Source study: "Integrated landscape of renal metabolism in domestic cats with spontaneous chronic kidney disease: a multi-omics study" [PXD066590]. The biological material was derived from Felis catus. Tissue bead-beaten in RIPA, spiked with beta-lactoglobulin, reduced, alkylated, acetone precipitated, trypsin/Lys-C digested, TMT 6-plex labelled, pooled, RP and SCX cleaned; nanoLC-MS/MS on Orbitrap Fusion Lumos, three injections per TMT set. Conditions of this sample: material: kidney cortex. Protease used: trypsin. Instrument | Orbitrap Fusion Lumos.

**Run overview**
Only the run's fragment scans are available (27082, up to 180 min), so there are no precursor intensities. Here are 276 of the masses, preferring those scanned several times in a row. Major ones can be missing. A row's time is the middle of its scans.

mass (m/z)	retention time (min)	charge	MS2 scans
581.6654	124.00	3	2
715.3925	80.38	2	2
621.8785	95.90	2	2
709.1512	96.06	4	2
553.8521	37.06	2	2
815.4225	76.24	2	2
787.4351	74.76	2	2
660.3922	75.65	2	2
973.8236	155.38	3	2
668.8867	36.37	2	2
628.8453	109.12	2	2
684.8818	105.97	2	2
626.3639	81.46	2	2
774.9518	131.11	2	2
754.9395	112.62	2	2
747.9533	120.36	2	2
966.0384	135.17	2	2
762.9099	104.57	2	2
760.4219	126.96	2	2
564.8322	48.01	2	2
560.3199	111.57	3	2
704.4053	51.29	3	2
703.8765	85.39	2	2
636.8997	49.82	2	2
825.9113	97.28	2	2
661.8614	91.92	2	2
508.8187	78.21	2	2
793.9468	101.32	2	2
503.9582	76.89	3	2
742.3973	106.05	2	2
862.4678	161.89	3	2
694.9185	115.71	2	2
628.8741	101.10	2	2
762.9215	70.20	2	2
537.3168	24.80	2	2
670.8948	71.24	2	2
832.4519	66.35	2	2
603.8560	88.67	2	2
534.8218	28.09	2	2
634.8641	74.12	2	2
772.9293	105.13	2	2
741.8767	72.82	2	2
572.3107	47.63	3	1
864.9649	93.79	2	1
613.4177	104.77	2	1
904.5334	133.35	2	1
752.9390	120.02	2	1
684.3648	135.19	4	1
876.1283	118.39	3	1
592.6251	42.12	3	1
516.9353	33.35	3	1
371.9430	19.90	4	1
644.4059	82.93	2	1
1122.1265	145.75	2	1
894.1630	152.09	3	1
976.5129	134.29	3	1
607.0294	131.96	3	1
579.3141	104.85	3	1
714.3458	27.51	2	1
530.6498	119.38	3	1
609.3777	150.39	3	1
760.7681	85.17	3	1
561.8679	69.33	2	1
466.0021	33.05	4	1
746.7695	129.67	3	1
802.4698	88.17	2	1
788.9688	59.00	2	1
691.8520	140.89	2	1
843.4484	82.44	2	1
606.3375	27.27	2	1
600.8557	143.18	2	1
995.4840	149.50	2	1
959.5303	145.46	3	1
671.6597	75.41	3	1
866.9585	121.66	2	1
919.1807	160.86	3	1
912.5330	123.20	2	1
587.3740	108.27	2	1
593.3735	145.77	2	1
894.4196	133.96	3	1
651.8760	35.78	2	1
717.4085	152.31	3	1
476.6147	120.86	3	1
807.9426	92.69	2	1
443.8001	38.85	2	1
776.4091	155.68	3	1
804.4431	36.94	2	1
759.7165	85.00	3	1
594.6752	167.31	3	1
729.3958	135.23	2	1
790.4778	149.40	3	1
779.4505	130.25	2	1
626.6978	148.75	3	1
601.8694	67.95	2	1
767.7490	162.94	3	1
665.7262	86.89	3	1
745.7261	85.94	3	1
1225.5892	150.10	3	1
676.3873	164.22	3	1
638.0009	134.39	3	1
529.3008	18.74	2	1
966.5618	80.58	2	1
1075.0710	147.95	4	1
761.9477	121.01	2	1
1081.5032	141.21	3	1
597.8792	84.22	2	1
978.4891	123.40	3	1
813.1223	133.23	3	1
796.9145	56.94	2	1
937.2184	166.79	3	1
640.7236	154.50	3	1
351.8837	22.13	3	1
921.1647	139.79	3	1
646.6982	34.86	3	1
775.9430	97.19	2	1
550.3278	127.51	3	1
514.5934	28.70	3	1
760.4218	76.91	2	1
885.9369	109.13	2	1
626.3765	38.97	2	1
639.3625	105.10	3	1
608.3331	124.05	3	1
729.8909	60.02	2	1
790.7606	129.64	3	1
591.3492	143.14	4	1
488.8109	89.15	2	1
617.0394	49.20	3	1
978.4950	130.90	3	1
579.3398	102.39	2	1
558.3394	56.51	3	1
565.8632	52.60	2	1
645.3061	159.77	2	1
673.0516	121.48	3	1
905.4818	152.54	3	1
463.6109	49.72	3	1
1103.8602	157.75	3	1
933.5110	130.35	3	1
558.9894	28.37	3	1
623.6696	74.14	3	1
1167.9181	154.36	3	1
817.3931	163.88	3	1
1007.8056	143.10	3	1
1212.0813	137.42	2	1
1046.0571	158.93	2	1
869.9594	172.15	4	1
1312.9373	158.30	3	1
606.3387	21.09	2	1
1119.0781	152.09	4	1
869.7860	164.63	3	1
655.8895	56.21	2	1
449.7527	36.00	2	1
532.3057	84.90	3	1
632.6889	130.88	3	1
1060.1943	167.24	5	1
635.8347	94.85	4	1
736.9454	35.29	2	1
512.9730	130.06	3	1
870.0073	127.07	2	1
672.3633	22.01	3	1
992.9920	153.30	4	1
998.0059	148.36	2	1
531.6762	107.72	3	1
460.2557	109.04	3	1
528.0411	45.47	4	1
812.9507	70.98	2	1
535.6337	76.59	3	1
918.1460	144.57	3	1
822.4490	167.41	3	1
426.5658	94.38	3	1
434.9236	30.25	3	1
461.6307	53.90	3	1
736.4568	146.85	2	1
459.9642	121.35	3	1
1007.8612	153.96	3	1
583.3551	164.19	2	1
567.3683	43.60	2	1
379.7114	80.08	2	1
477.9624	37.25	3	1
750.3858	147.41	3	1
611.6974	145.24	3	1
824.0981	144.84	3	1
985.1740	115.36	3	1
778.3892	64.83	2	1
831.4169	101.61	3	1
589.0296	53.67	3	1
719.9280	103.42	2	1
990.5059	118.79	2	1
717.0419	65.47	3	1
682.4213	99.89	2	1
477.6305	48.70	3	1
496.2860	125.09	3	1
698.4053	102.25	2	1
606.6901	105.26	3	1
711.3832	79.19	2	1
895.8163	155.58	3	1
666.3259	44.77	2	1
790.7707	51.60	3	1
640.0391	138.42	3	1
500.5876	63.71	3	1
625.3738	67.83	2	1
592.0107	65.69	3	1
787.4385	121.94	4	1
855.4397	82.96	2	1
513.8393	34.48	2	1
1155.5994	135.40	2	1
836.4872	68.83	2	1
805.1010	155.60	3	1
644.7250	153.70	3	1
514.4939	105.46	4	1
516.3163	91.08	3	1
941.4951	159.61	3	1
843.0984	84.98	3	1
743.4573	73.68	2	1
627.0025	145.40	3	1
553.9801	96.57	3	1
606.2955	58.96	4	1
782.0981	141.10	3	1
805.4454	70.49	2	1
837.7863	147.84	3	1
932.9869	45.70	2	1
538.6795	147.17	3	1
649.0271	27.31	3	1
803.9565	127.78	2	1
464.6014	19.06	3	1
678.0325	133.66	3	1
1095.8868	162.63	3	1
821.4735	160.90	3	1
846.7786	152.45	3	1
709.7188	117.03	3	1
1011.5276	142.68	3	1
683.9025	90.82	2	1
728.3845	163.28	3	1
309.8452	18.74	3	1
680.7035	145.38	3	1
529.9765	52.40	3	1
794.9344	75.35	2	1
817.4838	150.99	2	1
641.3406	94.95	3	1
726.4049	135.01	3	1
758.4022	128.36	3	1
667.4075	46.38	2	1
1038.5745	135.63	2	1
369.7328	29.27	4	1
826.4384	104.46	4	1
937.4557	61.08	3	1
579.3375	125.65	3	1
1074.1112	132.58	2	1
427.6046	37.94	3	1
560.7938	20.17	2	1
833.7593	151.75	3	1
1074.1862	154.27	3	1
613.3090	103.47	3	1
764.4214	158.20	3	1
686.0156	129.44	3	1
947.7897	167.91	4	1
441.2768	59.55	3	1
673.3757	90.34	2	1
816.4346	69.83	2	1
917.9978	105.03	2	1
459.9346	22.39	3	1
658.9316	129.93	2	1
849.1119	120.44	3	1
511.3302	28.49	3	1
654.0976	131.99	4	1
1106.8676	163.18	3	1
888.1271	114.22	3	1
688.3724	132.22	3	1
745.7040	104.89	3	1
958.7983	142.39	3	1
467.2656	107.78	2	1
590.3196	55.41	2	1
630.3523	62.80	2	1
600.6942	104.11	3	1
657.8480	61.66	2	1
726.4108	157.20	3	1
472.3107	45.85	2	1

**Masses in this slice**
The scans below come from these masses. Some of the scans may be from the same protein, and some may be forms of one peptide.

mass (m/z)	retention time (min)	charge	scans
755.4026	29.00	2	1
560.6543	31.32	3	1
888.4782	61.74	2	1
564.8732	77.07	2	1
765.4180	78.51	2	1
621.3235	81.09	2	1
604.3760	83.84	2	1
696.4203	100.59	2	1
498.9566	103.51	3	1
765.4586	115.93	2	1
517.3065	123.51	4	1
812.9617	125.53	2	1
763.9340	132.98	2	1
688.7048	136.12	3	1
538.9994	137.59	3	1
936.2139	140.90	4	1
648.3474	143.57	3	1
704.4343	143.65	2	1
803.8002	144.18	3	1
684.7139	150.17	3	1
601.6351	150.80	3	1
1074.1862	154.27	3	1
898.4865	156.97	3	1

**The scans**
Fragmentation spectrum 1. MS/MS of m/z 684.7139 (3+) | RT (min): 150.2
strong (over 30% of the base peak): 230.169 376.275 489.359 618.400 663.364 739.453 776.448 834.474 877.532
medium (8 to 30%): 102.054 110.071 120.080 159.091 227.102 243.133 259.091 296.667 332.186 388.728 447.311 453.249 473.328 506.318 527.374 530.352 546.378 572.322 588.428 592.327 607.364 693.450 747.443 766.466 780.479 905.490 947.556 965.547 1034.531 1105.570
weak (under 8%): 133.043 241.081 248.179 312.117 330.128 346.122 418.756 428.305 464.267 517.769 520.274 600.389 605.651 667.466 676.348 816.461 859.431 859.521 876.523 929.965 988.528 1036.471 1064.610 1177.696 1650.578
Top hit: (+229.16)-AYQALEEALSEEIK(+229.16) 0.99
Source protein: guanylate kinase (GUK1, A0ABI7ZRL9)
Ions assigned:
  102.054 E immonium
  230.169 whole tag
  241.081 int EE-H2O
  243.133 int LE
  259.091 int EE
  312.117 int EEA-H2O
  330.128 int EEA
  346.122 int SEE
  376.275 y1+
  464.267 b2+
  489.359 y2+
  592.327 b3+
  600.389 y3-H2O+
  618.400 y3+
  663.364 b4+
  747.443 y4+
  776.448 b5+
  816.461 y5-H2O+
  834.474 y5+
  905.490 b6+
  947.556 y6+
  1034.531 b7+
  1105.570 b8+

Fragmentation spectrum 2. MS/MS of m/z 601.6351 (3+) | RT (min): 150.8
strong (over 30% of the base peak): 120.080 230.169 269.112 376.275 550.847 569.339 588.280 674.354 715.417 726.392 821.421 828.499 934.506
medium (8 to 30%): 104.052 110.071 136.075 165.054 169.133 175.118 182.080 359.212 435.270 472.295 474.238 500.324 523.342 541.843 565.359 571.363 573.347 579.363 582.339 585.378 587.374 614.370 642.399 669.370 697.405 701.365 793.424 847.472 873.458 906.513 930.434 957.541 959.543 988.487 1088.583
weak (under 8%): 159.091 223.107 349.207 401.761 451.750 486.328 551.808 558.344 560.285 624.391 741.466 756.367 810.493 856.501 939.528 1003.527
Top hit: (+229.16)-EDNLNDFGSFFLR 0.99
Source protein: PROP1-like PPR domain-containing protein (LRPPRC, A0ABI7XU63)
Ions assigned:
  120.080 F immonium
  175.118 y1+
  230.169 whole tag
  359.212 b1+
  435.270 y3+
  474.238 b2+
  560.285 a3+
  582.339 y4+
  588.280 b3+
  669.370 y5+
  701.365 b4+
  726.392 y6+
  873.458 y7+
  930.434 b6+
  988.487 y8+

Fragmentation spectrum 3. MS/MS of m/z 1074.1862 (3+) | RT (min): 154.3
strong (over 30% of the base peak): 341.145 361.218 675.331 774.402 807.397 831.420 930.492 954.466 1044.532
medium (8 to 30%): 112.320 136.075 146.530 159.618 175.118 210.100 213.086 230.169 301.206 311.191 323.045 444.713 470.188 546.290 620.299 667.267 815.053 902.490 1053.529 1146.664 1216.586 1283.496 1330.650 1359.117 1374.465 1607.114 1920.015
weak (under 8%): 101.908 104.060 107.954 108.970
Top hit: (+229.16)-AMNEVGVNPDQETYINYVFPSFDSVR 0.99
Source protein: PROP1-like PPR domain-containing protein (LRPPRC, A0ABI7XU63)
Ions assigned:
  136.075 Y immonium
  175.118 y1+
  213.086 int PD
  230.169 whole tag
  301.206 b1+
  341.145 int PDQ
  361.218 y3+
  470.188 int PDQE
  546.290 b3+
  675.331 b4+
  774.402 b5+
  807.397 y7+
  831.420 b6+
  902.490 a7+
  930.492 b7+
  954.466 y8+
  1044.532 b8+
  1053.529 y9+
  1216.586 y10+
  1330.650 y11+

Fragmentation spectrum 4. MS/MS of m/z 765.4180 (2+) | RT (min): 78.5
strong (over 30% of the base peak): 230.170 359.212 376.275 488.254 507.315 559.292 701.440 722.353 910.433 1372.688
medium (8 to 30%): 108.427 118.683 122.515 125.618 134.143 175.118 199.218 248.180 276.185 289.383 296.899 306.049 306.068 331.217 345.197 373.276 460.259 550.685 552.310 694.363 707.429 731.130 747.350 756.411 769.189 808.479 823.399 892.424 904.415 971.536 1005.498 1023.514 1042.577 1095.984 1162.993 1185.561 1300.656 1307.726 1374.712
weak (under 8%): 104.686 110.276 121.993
Top hit: (+229.16)-EEAYTSIMK(+229.16) 0.99
Source protein: PROP1-like PPR domain-containing protein (LRPPRC, A0ABI7XU63)
Ions assigned:
  230.170 whole tag
  331.217 a1+
  359.212 b1+
  376.275 y1+
  460.259 a2+
  488.254 b2+
  507.315 y2+
  559.292 b3+
  694.363 a4+
  707.429 y4+
  722.353 b4+
  756.411 prec-H2O++
  808.479 y5+
  823.399 b5+
  892.424 b6-H2O+
  910.433 b6+
  971.536 y6+
  1005.498 b7-H2O+
  1023.514 b7+
  1042.577 y7+

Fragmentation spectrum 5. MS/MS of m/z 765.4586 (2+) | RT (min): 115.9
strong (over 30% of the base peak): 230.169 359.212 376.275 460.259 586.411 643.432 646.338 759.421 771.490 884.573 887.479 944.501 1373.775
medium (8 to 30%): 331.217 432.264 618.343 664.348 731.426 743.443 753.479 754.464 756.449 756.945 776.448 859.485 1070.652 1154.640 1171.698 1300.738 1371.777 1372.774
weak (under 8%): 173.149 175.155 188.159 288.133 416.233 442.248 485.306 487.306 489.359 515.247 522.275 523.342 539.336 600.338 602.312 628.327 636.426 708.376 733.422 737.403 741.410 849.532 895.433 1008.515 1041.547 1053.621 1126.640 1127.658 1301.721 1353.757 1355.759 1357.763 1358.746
Top hit: (+229.16)-ETWLQGPLK(+229.16) 0.99
Source protein: glutathione transferase (GSTP1, A0ABI7Z468)
Ions assigned:
  230.169 whole tag
  288.133 int TW
  331.217 a1+
  359.212 b1+
  376.275 y1+
  432.264 a2+
  442.248 b2-H2O+
  460.259 b2+
  489.359 y2+
  586.411 y3+
  618.343 a3+
  628.327 b3-H2O+
  643.432 y4+
  646.338 b3+
  731.426 a4+
  741.410 b4-H2O+
  754.464 y5-NH3+
  756.449 prec-H2O++
  756.945 prec-NH3++
  759.421 b4+
  771.490 y5+
  859.485 a5+
  884.573 y6+
  887.479 b5+
  944.501 b6+
  1041.547 b7+
  1053.621 y7-NH3+
  1070.652 y7+
  1126.640 a8+
  1154.640 b8+
  1171.698 y8+

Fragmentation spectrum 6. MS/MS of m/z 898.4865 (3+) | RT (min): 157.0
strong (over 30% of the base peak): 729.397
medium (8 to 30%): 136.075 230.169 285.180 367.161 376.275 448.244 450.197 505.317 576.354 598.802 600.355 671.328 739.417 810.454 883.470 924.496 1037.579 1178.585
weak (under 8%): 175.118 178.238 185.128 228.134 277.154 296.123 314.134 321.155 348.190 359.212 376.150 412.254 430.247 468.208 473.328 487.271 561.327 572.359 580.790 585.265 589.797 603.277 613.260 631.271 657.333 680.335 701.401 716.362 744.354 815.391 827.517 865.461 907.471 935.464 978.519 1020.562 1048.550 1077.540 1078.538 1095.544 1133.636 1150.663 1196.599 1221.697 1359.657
Top hit: (+229.16)-EAGIEPGPDTYLALLNAYAEK(+229.16) 0.99
Source protein: PROP1-like PPR domain-containing protein (LRPPRC, A0ABI7XU63)
Ions assigned:
  136.075 Y immonium
  185.128 int LA
  228.134 int LN
  230.169 whole tag
  277.154 int YL
  296.123 int PDT-H2O
  314.134 int PDT
  348.190 int YLA
  359.212 b1+
  367.161 int PGPD
  376.275 y1+
  412.254 int ALLN
  430.247 b2+
  468.208 int PGPDT
  487.271 b3+
  505.317 y2+
  572.359 a4+
  576.354 y3+
  600.355 b4+
  631.271 int PGPDTY
  701.401 a5+
  729.397 b5+
  739.417 y4+
  810.454 y5+
  865.461 b7-H2O+
  883.470 b7+
  907.471 y6-NH3+
  924.496 y6+
  1020.562 y7-NH3+
  1037.579 y7+
  1077.540 b9-H2O+
  1078.538 b9-H2O+ isotope
  1095.544 b9+
  1133.636 y8-NH3+
  1150.663 y8+
  1178.585 b10-H2O+
  1196.599 b10+
  1221.697 y9+
  1359.657 b11+

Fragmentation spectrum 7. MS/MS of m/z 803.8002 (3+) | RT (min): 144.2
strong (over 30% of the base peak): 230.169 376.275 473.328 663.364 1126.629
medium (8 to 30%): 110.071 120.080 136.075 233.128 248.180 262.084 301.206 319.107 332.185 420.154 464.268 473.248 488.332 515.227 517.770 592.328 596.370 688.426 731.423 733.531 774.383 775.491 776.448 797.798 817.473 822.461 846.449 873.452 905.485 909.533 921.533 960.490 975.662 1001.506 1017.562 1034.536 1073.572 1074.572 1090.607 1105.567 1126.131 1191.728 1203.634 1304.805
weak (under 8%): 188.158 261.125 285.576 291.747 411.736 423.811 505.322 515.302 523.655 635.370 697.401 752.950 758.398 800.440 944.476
Relative to scan 1, the neutral mass is about 357.26 Da heavier. Recurring here: scan 1's b2+, b3+, b4+, b5+, b6+, b7+, b8+ and y1+. Shifted by that mass: that scan's y3+ to 975.662 (y4+ here), y5+ to 1191.728 (y6+ here), y6+ to 1304.805 (y7+ here).
Top hit: (+229.16)-AYQALEEALSEEIK(+229.16)K(+229.16) 0.99
Source protein: guanylate kinase (GUK1, A0ABI7ZRL9)
Ions assigned:
  136.075 Y immonium
  230.169 whole tag
  301.206 b1+
  376.275 y1+
  423.811 y3++
  464.268 b2+
  488.332 y4++
  592.328 b3+
  596.370 y6++
  635.370 a4+
  663.364 b4+
  688.426 y8++
  733.531 y2+
  752.950 y9++
  776.448 b5+
  797.798 prec-H2O+++
  817.473 y10++
  905.485 b6+
  909.533 y12++
  975.662 y4+
  1017.562 b14++
  1034.536 b7+
  1105.567 b8+
  1191.728 y6+
  1304.805 y7+

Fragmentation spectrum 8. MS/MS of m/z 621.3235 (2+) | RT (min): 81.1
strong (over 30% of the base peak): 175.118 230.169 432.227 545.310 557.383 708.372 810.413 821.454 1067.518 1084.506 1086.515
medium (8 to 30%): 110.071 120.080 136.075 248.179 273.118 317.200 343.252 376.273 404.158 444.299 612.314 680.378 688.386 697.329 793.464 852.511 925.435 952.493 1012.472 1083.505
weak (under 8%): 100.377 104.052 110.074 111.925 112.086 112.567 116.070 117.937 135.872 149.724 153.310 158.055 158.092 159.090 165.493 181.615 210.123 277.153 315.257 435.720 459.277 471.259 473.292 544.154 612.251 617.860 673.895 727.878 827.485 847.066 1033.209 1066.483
Top hit: (+229.16)-SDLYLMDR 0.99
Source protein: PROP1-like PPR domain-containing protein (LRPPRC, A0ABI7XU63)
Ions assigned:
  104.052 M immonium
  112.086 R-NH3 immonium
  136.075 Y immonium
  158.092 y1-NH3+
  175.118 y1+
  230.169 whole tag
  273.118 y2-NH3+
  277.153 int LY
  317.200 b1+
  404.158 y3-NH3+
  432.227 b2+
  545.310 b3+
  612.314 prec-H2O++
  680.378 a4+
  697.329 y5+
  708.372 b4+
  793.464 a5+
  810.413 y6+
  821.454 b5+
  925.435 y7+
  952.493 b6+
  1067.518 b7+

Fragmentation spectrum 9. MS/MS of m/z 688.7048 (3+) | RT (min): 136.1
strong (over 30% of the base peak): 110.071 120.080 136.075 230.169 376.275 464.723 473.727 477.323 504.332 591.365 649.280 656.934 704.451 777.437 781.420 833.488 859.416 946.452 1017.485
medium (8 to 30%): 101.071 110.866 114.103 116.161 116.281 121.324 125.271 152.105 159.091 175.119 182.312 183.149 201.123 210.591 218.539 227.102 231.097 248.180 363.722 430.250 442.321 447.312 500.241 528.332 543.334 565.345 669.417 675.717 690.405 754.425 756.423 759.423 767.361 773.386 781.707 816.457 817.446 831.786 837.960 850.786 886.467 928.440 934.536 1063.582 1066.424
Top hit: (+229.16)-DC(+57.02)SGPLSALTELNTK(+229.16) 0.99
Source protein: Sec20 C-terminal domain-containing protein (BNIP1, A0ABI7YXD5)
Ions assigned:
  230.169 whole tag
  376.275 y1+
  477.323 y2+
  591.365 y3+
  649.280 b4+
  704.451 y4+
  816.457 y5-NH3+
  833.488 y5+
  859.416 b6+
  928.440 b7-H2O+
  934.536 y6+
  946.452 b7+
  1017.485 b8+

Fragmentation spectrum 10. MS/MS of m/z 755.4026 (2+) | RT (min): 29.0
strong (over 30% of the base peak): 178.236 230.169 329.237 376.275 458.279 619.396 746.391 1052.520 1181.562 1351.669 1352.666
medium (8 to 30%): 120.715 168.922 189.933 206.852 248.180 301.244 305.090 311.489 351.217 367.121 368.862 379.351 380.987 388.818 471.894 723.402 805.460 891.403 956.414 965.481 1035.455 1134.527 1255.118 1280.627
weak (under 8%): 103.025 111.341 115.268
Top hit: (+229.16)-VESC(+57.02)GEGSVK(+229.16) 0.99
Source protein: ADP-ribosyl cyclase/cyclic ADP-ribose hydrolase (BST1, A0ABI7YJ19)
Ions assigned:
  230.169 whole tag
  301.244 a1+
  305.090 int SC(+57.02)G
  329.237 b1+
  376.275 y1+
  458.279 b2+
  619.396 y4+
  746.391 prec-H2O++
  805.460 y6+
  891.403 b6+
  965.481 y7+
  1035.455 b8+
  1052.520 y8+
  1134.527 b9+
  1181.562 y9+

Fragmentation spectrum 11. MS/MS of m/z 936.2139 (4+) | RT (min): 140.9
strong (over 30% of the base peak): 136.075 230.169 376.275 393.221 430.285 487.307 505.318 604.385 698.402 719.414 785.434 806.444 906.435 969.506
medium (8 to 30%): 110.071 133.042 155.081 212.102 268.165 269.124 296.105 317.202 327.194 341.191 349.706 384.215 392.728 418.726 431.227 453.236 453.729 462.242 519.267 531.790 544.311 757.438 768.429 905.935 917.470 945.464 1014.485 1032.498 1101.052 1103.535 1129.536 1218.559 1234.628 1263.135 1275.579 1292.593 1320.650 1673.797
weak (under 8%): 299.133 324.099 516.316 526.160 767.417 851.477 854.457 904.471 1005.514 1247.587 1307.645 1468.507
Top hit: no reliable match

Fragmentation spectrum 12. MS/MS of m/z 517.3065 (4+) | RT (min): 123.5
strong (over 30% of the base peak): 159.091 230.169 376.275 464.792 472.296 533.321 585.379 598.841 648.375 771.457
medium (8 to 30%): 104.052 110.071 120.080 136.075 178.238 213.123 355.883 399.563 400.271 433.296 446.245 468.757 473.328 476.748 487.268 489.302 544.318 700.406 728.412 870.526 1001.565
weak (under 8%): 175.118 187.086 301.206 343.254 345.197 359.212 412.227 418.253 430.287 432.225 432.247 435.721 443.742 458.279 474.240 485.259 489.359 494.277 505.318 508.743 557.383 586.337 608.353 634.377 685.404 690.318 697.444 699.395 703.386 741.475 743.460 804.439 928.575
Top hit: (+229.16)-IEIWVMHEIGRPK(+229.16) 0.99
Source protein: ADP-ribosyl cyclase/cyclic ADP-ribose hydrolase (BST1, A0ABI7YJ19)
Ions assigned:
  104.052 M immonium
  110.071 H immonium
  159.091 W immonium
  230.169 whole tag
  343.254 b1+
  355.883 y7+++
  376.275 y1+
  399.563 y8+++
  400.271 y5++
  464.792 y6++
  472.296 b2+
  473.328 y2+
  533.321 y7++
  557.383 a3+
  585.379 b3+
  598.841 y8++
  648.375 y9++
  743.460 a4+
  771.457 b4+
  870.526 b5+
  928.575 y6+
  1001.565 b6+

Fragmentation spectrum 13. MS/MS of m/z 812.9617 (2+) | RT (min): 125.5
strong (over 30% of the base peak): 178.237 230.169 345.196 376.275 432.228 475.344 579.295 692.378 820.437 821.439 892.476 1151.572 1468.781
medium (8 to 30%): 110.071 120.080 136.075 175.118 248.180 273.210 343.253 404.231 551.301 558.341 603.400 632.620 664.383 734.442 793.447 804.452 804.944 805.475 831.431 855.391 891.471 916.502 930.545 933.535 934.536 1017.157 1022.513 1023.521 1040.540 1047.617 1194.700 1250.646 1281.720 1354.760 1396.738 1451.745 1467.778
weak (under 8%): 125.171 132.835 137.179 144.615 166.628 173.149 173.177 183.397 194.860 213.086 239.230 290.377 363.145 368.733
Top hit: (+229.16)-DSFLQAMQVK(+229.16) 0.99
Source protein: PROP1-like PPR domain-containing protein (LRPPRC, A0ABI7XU63)
Ions assigned:
  120.080 F immonium
  230.169 whole tag
  345.196 b1+
  376.275 y1+
  404.231 a2+
  432.228 b2+
  475.344 y2+
  551.301 a3+
  579.295 b3+
  603.400 y3+
  664.383 a4+
  692.378 b4+
  734.442 y4+
  805.475 y5+
  820.437 b5+
  891.471 b6+
  916.502 y6-NH3+
  933.535 y6+
  1022.513 b7+

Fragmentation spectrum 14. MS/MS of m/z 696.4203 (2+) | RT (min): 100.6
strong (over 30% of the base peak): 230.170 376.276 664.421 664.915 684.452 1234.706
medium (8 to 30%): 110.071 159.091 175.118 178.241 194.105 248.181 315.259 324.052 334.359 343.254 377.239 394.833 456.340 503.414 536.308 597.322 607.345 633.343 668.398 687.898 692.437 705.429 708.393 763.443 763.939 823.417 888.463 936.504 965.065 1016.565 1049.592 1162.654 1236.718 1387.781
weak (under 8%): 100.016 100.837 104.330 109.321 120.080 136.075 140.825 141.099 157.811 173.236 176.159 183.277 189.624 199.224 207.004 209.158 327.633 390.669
Top hit: (+229.16)-ILLDTAC(+57.02)K(+229.16) 0.99
Source protein: BEACH domain-containing protein (WDR81, A0ABI8AJJ9)
Ions assigned:
  230.170 whole tag
  315.259 a1+
  343.254 b1+
  376.276 y1+
  456.340 b2+
  536.308 y2+
  607.345 y3+
  684.452 b4+
  708.393 y4+
  823.417 y5+
  936.504 y6+
  1016.565 b7+
  1049.592 y7+

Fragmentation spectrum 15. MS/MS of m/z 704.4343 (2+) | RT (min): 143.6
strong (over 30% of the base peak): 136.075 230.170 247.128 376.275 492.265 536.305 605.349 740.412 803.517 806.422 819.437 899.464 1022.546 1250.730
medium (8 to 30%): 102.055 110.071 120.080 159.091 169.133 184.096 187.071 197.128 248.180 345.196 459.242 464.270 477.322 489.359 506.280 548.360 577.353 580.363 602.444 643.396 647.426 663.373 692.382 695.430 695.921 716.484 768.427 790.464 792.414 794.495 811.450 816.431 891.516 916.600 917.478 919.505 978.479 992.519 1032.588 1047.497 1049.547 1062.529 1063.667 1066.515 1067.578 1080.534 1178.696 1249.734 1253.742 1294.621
Top hit: (+229.16)-DFISNLLK(+229.16) 0.98
Source protein: Myosin light chain kinase, smooth muscle (MYLK, A0ABI7XTJ0)
Ions assigned:
  120.080 F immonium
  230.170 whole tag
  345.196 b1+
  376.275 y1+
  464.270 a2+
  489.359 y2+
  492.265 b2+
  577.353 a3+
  602.444 y3+
  605.349 b3+
  692.382 b4+
  695.430 prec-H2O++
  695.921 prec-NH3++
  716.484 y4+
  803.517 y5+
  806.422 b5+
  891.516 a6+
  916.600 y6+
  919.505 b6+
  1032.588 b7+
  1063.667 y7+

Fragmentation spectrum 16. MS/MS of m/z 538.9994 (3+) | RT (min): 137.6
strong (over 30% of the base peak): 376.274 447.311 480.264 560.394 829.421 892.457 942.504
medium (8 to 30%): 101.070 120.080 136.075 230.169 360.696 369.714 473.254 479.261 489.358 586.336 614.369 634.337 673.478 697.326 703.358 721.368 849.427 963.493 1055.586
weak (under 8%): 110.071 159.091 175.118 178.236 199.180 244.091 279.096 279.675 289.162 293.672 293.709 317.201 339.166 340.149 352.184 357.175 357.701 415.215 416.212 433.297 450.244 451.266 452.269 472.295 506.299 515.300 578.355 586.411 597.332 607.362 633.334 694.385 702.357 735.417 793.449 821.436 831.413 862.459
Top hit: (+229.16)-QDLQDLLIAK(+229.16) 0.99
Source protein: Myosin tail domain-containing protein (CGNL1, A0ABI7Y6B5)
Ions assigned:
  101.070 Q immonium
  230.169 whole tag
  244.091 int QD
  357.175 int DLQ
  376.274 y1+
  447.311 y2+
  473.254 b2+
  560.394 y3+
  586.336 b3+
  673.478 y4+
  829.421 b5+
  942.504 b6+
  1055.586 b7+

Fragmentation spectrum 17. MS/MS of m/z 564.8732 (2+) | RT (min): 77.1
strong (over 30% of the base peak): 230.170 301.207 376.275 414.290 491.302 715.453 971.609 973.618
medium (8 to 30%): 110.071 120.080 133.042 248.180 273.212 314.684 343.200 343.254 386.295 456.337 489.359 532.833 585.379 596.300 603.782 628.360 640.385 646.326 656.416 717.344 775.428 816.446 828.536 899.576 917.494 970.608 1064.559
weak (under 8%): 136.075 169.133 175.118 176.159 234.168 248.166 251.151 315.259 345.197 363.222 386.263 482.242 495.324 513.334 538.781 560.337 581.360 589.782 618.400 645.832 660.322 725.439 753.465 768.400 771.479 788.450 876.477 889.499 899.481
Top hit: not identified

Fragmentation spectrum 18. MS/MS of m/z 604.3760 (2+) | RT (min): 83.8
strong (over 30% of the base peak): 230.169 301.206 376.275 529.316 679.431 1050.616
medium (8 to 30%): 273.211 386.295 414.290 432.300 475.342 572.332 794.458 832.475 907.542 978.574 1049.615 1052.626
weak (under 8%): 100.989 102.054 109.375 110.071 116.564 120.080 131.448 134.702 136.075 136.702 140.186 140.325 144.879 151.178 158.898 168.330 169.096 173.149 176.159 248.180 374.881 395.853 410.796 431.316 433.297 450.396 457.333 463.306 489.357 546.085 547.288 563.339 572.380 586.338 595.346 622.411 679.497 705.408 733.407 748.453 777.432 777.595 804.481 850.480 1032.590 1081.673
Top hit: not identified

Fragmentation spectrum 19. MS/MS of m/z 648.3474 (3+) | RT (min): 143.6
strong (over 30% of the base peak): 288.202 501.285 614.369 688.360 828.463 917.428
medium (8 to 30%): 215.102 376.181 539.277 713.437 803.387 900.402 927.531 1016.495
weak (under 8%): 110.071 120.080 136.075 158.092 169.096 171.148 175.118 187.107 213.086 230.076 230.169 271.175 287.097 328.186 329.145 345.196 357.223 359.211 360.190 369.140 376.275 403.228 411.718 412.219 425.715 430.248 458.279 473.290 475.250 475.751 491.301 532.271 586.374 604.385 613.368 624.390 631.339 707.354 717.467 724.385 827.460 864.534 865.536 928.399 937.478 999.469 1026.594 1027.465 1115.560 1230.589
Top hit: (+229.16)-EAALVDVVNDGVEDLR 0.99
Source protein: glutathione transferase (GSTP1, A0ABI7Z468)
Ions assigned:
  158.092 y1-NH3+
  175.118 y1+
  187.107 int VD-CO
  215.102 int VD
  230.076 int ND
  230.169 whole tag
  271.175 y2-NH3+
  287.097 int NDG
  288.202 y2+
  328.186 int LVD
  329.145 int VND
  359.211 b1+
  403.228 y3+
  430.248 b2+
  473.290 a3+
  501.285 b3+
  532.271 y4+
  586.374 a4+
  614.369 b4+
  631.339 y5+
  688.360 y6+
  713.437 b5+
  803.387 y7+
  828.463 b6+
  900.402 y8-NH3+
  917.428 y8+
  927.531 b7+
  999.469 y9-NH3+
  1016.495 y9+
  1026.594 b8+
  1115.560 y10+
  1230.589 y11+

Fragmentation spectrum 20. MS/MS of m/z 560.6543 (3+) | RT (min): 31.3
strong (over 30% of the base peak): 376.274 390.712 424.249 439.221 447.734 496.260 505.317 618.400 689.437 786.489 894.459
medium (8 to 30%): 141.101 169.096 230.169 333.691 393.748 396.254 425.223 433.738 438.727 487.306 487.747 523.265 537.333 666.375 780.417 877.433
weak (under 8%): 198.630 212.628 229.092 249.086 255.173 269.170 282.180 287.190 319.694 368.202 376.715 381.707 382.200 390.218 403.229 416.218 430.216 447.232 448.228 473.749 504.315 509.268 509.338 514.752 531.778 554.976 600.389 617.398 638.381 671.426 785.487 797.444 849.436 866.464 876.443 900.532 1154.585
Top hit: (+229.16)-GHLENNPALEK(+229.16) 0.99
Source protein: Large ribosomal subunit protein uL10 (RPLP0, A0ABI7ZXW2)
Ions assigned:
  141.101 int PA-CO
  169.096 int PA
  212.628 b2++
  229.092 int NN
  230.169 whole tag
  269.170 b3++
  282.180 int PAL
  287.190 b1+
  333.691 b4++
  376.274 y1+
  381.707 b5-H2O++
  382.200 b5-NH3++
  390.712 b5++
  393.748 y5++
  396.254 a2+
  424.249 b2+
  438.727 b6-H2O++
  439.221 b6-NH3++
  447.734 b6++
  487.306 y2-H2O+
  487.747 b7-NH3++
  496.260 b7++
  505.317 y2+
  509.338 a3+
  523.265 b8-NH3++
  531.778 b8++
  537.333 b3+
  554.976 prec-NH3+++
  600.389 y3-H2O+
  618.400 y3+
  638.381 a4+
  666.375 b4+
  671.426 y4-H2O+
  689.437 y4+
  780.417 b5+
  786.489 y5+
  866.464 a6+
  876.443 b6-H2O+
  877.433 b6-NH3+
  894.459 b6+
  900.532 y6+

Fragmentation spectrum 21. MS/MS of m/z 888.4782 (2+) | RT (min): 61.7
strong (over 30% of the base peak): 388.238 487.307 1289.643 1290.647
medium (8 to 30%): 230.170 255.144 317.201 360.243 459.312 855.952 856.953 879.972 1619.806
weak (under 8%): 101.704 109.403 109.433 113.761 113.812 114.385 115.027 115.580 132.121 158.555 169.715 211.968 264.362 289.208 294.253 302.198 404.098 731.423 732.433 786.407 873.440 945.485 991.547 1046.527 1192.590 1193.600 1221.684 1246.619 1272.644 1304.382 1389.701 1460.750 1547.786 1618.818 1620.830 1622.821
Top hit: (+229.16)-SAVPFTASPATSSAPR 0.90
Source protein: PDZ and LIM domain 1 (PDLIM1, A0ABI7XWP8)
Ions assigned:
  230.170 whole tag
  255.144 y2-NH3+
  289.208 a1+
  317.201 b1+
  360.243 a2+
  388.238 b2+
  459.312 a3+
  487.307 b3+
  731.423 b5+
  786.407 y8+
  873.440 y9+
  1192.590 y12+
  1193.600 y12+ isotope
  1289.643 y13+

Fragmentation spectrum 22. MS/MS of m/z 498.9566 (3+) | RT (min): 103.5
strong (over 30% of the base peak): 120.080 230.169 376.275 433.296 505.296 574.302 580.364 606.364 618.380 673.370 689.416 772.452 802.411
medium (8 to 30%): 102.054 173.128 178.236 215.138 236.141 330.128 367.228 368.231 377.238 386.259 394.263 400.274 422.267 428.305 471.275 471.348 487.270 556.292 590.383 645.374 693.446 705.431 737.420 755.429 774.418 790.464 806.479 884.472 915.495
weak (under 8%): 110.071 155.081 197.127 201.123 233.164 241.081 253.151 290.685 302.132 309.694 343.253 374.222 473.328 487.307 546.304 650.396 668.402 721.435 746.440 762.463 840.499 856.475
Top hit: (+229.16)-AGESVELFGK(+229.16) 0.99
Source protein: Myosin light chain kinase, smooth muscle (MYLK, A0ABI7XTJ0)
Ions assigned:
  102.054 E immonium
  120.080 F immonium
  230.169 whole tag
  290.685 y3++
  376.275 y1+
  433.296 y2+
  487.270 b3+
  546.304 a4+
  556.292 b4-H2O+
  574.302 b4+
  580.364 y3+
  645.374 a5+
  673.370 b5+
  693.446 y4+
  774.418 a6+
  802.411 b6+
  915.495 b7+
Probable co-eluting peptide: (+229.16)-FQIATVTEK(+229.16) (3+), giving b2+ 505.296, y3+ 606.364, b3+ 618.380, b4+ 689.416, y4+ 705.431, b5+ 790.464, y5+ 806.479

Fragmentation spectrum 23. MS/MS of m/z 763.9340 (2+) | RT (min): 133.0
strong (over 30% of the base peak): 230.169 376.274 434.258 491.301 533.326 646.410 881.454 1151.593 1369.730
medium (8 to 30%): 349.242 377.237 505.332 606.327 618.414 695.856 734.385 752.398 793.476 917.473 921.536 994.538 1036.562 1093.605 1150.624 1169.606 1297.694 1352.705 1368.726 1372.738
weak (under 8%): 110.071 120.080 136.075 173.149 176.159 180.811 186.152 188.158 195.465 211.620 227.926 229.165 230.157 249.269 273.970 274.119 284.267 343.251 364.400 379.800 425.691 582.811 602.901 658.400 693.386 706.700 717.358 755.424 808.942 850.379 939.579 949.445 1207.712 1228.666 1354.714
Top hit: (+229.16)-FGVLFQDDK(+229.16) 0.99
Source protein: Costars family protein ABRACL (ABRACL, A0ABI7X2B7)
Ions assigned:
  120.080 F immonium
  230.169 whole tag
  349.242 a1+
  376.274 y1+
  377.237 b1+
  434.258 b2+
  491.301 y2+
  505.332 a3+
  533.326 b3+
  606.327 y3+
  618.414 a4+
  646.410 b4+
  717.358 y4-NH3+
  734.385 y4+
  755.424 prec-NH3++
  793.476 b5+
  881.454 y5+
  921.536 b6+
  994.538 y6+
  1036.562 b7+
  1093.605 y7+
  1150.624 y8+
  1151.593 b8+

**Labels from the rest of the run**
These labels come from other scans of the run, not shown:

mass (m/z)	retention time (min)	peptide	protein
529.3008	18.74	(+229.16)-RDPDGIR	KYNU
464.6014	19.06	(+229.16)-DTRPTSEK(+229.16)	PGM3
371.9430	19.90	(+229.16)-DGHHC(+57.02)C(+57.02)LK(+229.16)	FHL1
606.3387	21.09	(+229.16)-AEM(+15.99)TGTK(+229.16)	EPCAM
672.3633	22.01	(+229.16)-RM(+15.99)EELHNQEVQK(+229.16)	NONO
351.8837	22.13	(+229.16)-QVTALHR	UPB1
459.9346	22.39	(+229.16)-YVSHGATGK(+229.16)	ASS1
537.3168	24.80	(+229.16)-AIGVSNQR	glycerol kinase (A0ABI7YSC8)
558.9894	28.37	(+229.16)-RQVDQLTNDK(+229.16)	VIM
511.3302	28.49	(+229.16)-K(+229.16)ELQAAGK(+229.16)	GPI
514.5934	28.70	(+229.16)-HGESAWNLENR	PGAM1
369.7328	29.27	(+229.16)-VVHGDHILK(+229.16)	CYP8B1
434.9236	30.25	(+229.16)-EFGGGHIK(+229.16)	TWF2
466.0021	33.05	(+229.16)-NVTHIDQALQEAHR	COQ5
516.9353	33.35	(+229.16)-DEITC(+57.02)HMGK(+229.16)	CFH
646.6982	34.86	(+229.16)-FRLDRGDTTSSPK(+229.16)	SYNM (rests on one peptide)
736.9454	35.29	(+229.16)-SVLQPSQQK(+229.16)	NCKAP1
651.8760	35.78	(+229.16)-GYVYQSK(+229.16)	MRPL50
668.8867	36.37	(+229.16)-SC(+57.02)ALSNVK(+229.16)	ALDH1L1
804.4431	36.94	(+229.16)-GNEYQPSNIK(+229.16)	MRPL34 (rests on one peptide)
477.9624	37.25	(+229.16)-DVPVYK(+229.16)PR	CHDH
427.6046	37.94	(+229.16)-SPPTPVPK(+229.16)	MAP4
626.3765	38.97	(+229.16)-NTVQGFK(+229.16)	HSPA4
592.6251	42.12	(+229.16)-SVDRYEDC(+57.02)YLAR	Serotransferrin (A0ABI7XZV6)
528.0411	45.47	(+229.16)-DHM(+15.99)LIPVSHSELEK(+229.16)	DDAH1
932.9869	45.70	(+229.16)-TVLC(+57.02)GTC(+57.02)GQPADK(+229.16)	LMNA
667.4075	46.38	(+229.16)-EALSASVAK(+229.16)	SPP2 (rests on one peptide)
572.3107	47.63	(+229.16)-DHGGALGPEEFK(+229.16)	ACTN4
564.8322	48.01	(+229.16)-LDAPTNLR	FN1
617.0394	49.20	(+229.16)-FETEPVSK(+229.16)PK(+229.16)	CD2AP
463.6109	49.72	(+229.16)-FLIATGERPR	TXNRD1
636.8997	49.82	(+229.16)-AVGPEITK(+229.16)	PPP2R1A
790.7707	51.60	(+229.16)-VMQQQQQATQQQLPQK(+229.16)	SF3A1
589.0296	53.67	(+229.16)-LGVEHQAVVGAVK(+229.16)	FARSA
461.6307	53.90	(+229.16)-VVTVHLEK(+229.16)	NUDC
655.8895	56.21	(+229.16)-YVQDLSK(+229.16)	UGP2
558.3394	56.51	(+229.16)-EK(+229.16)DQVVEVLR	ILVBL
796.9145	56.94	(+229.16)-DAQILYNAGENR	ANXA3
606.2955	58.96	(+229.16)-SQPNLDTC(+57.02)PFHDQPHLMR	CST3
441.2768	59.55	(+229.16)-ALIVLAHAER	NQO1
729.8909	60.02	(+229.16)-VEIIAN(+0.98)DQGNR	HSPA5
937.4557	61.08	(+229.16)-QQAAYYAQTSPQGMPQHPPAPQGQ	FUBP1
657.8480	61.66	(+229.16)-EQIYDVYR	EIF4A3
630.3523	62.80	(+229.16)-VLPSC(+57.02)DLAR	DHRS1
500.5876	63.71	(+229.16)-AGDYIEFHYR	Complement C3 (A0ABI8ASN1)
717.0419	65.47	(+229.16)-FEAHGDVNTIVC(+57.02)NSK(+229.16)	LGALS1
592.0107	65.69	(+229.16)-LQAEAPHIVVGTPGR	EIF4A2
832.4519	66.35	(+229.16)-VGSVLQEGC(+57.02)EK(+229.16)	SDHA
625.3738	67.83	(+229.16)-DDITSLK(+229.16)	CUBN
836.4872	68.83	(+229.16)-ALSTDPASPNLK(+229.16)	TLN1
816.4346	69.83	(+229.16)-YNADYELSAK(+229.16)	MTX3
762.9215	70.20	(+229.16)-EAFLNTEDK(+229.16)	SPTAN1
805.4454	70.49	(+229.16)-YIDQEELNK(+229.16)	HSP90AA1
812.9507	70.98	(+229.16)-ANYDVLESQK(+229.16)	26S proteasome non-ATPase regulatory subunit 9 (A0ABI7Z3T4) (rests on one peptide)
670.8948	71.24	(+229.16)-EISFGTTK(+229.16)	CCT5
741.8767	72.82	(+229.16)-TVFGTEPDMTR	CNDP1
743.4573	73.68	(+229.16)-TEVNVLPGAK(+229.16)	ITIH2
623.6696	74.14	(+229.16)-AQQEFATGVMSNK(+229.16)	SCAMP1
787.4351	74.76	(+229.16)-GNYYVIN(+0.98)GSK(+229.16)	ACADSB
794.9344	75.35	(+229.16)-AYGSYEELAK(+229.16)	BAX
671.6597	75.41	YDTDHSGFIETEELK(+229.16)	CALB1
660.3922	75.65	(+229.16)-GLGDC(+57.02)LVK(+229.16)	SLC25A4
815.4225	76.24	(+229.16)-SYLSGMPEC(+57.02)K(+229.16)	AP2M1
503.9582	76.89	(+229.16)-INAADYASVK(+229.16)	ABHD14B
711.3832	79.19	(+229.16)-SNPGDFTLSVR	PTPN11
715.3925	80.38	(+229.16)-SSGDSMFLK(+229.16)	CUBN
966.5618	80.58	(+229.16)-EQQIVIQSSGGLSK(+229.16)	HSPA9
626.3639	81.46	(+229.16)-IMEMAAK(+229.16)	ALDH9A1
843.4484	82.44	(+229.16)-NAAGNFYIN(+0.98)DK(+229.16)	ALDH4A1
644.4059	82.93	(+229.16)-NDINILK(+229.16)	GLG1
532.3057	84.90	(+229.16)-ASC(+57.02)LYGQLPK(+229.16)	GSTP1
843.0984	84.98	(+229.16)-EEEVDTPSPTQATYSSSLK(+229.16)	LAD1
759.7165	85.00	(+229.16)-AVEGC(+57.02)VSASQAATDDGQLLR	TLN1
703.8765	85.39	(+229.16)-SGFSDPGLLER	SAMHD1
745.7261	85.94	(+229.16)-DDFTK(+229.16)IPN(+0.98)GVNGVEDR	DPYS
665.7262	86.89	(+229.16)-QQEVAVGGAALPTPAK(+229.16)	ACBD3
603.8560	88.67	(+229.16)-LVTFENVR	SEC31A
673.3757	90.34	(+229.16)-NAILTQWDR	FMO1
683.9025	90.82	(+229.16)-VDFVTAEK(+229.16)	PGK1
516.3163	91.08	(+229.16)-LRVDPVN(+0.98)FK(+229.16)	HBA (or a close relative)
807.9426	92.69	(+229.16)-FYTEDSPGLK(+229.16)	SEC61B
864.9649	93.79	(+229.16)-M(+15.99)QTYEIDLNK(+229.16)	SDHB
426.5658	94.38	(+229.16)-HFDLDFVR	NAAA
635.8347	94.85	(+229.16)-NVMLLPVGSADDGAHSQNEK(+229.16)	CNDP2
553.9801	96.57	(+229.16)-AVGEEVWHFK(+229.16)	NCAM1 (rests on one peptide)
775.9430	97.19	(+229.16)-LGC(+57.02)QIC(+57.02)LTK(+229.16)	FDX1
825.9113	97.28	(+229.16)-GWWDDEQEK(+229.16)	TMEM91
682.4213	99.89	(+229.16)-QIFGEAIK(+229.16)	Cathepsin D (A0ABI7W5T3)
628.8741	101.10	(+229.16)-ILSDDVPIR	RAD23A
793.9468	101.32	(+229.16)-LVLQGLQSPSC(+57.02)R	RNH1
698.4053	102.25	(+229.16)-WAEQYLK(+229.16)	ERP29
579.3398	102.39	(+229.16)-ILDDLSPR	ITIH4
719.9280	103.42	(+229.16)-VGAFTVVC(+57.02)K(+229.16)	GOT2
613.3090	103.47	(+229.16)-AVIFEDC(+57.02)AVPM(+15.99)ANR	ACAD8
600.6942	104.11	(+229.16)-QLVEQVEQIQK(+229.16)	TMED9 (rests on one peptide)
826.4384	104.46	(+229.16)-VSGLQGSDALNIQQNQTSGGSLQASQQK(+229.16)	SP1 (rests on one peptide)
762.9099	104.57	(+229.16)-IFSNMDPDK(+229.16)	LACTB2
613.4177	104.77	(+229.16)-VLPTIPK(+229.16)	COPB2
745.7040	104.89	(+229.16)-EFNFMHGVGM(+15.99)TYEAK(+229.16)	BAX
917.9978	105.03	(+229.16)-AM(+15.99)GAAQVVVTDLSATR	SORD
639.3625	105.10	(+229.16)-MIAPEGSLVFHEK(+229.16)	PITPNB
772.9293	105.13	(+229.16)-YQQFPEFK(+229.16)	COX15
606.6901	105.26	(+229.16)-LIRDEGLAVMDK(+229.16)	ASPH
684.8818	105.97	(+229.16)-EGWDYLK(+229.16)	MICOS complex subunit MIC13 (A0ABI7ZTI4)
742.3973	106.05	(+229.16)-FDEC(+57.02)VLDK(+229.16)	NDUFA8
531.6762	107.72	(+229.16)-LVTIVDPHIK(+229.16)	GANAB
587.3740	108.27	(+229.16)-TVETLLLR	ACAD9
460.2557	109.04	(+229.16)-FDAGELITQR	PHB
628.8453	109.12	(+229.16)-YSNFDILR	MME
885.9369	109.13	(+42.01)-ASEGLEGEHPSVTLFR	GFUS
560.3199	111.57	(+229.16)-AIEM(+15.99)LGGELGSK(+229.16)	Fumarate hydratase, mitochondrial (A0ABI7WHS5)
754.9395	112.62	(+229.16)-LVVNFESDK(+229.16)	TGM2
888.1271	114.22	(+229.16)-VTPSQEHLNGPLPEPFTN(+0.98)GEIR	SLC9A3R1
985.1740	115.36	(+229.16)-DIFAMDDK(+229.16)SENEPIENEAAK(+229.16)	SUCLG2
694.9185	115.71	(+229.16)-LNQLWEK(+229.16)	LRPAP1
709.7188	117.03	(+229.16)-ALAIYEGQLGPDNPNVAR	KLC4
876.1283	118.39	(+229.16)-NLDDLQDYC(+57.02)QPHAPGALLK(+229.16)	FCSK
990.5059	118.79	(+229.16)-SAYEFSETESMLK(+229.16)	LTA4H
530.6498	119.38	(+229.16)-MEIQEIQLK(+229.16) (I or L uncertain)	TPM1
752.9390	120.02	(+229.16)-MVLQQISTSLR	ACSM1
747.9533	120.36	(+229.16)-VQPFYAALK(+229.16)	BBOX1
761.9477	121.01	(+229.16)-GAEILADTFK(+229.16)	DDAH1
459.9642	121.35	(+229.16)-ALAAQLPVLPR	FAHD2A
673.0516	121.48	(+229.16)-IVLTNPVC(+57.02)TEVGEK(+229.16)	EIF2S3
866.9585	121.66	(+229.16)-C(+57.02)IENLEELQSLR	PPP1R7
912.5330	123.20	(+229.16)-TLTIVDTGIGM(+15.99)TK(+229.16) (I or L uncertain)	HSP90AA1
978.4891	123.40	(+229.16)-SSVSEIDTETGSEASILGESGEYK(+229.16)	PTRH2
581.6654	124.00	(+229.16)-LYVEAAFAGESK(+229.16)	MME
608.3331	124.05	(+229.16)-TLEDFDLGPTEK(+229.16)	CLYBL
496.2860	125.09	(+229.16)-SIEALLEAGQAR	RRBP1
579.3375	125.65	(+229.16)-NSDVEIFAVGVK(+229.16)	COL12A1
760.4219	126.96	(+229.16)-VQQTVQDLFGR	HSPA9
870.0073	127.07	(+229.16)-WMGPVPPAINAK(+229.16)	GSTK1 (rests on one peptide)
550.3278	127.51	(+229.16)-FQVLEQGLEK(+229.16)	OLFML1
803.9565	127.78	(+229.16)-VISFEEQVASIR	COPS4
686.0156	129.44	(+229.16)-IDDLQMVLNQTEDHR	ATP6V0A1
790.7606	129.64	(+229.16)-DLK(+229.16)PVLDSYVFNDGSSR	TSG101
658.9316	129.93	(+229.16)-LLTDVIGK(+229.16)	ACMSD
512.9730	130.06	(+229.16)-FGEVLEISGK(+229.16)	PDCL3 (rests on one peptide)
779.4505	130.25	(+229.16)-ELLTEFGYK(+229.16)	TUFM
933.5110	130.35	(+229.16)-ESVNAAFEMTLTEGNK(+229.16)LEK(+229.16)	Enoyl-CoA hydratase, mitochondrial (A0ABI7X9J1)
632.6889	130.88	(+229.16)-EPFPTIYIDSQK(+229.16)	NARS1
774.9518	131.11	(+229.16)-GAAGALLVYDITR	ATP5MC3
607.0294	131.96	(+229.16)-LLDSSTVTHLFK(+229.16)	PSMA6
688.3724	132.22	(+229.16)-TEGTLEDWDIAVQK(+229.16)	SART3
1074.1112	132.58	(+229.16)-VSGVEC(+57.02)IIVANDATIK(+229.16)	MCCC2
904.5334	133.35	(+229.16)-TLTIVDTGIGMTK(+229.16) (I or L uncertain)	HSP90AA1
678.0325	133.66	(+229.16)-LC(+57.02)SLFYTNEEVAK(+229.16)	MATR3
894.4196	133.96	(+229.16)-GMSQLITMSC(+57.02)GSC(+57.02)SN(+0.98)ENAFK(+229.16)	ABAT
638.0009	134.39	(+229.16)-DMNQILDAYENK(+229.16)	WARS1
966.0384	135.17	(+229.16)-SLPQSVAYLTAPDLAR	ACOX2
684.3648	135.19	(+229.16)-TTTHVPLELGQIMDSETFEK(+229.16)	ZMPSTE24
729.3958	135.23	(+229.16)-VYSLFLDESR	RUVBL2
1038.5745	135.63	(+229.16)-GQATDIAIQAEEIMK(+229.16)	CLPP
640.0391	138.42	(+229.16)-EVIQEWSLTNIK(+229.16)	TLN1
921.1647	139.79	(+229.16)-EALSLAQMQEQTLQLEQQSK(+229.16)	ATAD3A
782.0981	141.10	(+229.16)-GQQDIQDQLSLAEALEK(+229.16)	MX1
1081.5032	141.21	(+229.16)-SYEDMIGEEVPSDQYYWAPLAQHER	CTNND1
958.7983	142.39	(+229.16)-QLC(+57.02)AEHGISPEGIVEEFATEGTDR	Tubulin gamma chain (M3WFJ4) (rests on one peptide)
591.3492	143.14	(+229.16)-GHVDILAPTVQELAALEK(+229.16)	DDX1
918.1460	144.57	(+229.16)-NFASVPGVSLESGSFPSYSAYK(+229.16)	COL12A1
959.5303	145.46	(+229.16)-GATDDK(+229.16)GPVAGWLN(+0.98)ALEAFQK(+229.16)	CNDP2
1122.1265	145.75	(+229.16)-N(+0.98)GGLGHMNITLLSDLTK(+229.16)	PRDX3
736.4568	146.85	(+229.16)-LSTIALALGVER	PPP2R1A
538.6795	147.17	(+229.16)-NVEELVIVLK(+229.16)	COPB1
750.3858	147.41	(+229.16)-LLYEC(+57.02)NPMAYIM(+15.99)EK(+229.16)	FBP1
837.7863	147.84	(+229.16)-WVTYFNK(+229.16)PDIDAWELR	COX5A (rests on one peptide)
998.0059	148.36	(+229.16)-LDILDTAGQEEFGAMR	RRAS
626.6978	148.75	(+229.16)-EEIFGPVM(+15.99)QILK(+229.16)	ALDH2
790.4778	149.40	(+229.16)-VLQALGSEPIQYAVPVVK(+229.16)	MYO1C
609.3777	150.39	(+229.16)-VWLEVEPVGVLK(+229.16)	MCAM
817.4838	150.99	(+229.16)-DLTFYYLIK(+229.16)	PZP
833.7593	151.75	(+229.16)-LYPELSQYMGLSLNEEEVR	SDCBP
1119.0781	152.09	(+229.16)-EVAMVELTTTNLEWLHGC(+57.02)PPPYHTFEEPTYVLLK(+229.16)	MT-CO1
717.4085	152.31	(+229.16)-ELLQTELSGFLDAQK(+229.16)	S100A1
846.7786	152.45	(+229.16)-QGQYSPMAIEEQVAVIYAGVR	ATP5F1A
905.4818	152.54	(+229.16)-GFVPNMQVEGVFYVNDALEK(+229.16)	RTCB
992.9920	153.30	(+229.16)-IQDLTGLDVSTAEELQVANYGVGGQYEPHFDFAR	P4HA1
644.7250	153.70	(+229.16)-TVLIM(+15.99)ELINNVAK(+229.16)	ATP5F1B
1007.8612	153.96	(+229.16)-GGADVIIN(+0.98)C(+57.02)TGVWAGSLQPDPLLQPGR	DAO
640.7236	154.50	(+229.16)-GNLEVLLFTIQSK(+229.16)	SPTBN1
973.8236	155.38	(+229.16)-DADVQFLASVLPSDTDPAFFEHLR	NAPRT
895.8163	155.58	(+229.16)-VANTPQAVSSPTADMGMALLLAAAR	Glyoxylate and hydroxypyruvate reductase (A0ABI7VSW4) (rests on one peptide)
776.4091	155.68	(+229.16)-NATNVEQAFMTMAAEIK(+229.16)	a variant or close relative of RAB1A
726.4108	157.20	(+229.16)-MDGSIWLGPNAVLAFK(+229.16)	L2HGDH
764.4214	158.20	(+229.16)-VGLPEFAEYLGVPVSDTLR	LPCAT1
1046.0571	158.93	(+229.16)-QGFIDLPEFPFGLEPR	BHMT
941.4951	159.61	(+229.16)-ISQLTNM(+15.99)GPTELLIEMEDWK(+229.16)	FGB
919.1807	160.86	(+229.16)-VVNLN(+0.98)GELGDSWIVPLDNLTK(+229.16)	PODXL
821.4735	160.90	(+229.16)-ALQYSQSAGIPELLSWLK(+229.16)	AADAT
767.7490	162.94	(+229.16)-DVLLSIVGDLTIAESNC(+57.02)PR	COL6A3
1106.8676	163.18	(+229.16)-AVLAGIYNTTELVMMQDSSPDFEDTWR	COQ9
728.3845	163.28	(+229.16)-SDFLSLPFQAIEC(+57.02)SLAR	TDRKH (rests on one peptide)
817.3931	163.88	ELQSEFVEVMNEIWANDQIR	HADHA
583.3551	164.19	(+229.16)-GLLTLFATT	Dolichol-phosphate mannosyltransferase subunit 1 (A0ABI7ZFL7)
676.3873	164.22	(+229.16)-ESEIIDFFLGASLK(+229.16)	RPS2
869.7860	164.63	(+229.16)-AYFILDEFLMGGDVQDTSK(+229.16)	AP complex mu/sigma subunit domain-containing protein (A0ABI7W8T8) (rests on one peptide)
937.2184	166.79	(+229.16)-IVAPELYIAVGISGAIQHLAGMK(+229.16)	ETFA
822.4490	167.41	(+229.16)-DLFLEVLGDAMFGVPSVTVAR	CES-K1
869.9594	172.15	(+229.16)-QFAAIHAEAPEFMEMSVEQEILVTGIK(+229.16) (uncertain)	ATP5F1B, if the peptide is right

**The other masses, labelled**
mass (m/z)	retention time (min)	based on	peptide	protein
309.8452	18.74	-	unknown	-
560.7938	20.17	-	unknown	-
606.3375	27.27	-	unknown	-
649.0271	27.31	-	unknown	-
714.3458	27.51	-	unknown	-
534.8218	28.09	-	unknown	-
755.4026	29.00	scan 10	(+229.16)-VESC(+57.02)GEGSVK(+229.16)	BST1
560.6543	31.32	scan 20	(+229.16)-GHLENNPALEK(+229.16)	RPLP0
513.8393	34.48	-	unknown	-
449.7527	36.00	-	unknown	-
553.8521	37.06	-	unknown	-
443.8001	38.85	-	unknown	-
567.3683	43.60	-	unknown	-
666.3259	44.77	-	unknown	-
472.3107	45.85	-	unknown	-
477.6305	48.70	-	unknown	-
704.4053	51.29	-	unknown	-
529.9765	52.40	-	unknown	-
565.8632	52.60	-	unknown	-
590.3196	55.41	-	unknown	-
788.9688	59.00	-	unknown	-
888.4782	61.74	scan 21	(+229.16)-SAVPFTASPATSSAPR	PDLIM1
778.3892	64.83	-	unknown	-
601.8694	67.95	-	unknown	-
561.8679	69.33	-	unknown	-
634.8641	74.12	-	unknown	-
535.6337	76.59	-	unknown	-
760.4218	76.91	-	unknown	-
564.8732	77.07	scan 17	unknown	-
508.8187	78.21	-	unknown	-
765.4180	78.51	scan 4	(+229.16)-EEAYTSIMK(+229.16)	LRPPRC
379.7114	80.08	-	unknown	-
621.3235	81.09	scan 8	(+229.16)-SDLYLMDR	LRPPRC
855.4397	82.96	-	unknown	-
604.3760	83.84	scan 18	unknown	-
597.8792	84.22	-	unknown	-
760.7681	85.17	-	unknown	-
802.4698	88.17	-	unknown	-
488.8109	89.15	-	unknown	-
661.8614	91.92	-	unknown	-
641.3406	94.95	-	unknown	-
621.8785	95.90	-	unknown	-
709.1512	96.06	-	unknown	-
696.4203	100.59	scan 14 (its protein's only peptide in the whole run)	(+229.16)-ILLDTAC(+57.02)K(+229.16)	WDR81 (rests on one peptide)
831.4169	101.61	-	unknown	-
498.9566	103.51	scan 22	(+229.16)-AGESVELFGK(+229.16)	MYLK
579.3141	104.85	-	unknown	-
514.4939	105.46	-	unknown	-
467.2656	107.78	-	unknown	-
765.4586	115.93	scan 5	(+229.16)-ETWLQGPLK(+229.16)	GSTP1
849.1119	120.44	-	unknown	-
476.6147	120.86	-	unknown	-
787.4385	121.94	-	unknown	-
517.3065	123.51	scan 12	(+229.16)-IEIWVMHEIGRPK(+229.16)	BST1
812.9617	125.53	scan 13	(+229.16)-DSFLQAMQVK(+229.16)	LRPPRC
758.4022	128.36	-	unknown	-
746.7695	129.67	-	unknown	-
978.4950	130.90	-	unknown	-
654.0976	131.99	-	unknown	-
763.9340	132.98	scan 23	(+229.16)-FGVLFQDDK(+229.16)	ABRACL
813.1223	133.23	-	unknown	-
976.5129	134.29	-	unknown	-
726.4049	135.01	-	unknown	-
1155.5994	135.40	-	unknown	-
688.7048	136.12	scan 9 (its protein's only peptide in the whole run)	(+229.16)-DC(+57.02)SGPLSALTELNTK(+229.16)	BNIP1 (rests on one peptide)
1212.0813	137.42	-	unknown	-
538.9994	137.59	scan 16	(+229.16)-QDLQDLLIAK(+229.16)	CGNL1
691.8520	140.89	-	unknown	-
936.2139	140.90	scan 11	unknown	-
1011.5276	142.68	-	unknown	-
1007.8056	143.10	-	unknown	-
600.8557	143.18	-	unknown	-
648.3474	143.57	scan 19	(+229.16)-EAALVDVVNDGVEDLR	GSTP1
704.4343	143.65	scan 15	(+229.16)-DFISNLLK(+229.16)	MYLK
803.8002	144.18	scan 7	(+229.16)-AYQALEEALSEEIK(+229.16)K(+229.16)	GUK1
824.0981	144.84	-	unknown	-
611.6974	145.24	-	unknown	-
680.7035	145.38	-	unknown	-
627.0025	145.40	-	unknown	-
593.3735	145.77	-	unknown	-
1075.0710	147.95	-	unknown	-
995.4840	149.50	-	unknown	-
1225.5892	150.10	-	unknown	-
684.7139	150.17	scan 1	(+229.16)-AYQALEEALSEEIK(+229.16)	GUK1
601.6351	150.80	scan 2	(+229.16)-EDNLNDFGSFFLR	LRPPRC
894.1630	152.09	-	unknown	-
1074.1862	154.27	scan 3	(+229.16)-AMNEVGVNPDQETYINYVFPSFDSVR	LRPPRC
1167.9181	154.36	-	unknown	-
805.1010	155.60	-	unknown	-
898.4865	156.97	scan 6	(+229.16)-EAGIEPGPDTYLALLNAYAEK(+229.16)	LRPPRC
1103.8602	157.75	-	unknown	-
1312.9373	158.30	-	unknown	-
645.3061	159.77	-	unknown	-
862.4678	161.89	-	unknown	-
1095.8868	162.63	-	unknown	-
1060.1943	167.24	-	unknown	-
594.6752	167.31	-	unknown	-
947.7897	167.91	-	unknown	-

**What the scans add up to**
- Scans 1 and 7: 2 peptides of guanylate kinase (GUK1, A0ABI7ZRL9). These scans cover residues 277-291 of its 298 residues.
- Scans 2, 3, 4, 6, 8 and 13: 6 peptides of PROP1-like PPR domain-containing protein (LRPPRC, A0ABI7XU63). These scans cover residues 260-280, 296-303, 366-378, 464-489, 1091-1100 and 1328-1336 of its 1404 residues.
- Scans 5 and 19: 2 peptides of glutathione transferase (GSTP1, A0ABI7Z468). These scans cover residues 265-273 and 314-329 of its 438 residues.
- Scans 10 and 12: 2 peptides of ADP-ribosyl cyclase/cyclic ADP-ribose hydrolase (BST1, A0ABI7YJ19). These scans cover residues 217-239 of its 313 residues.
- Scans 15 and 22: 2 peptides of Myosin light chain kinase, smooth muscle (MYLK, A0ABI7XTJ0). These scans cover residues 1382-1391 and 1825-1832 of its 2047 residues.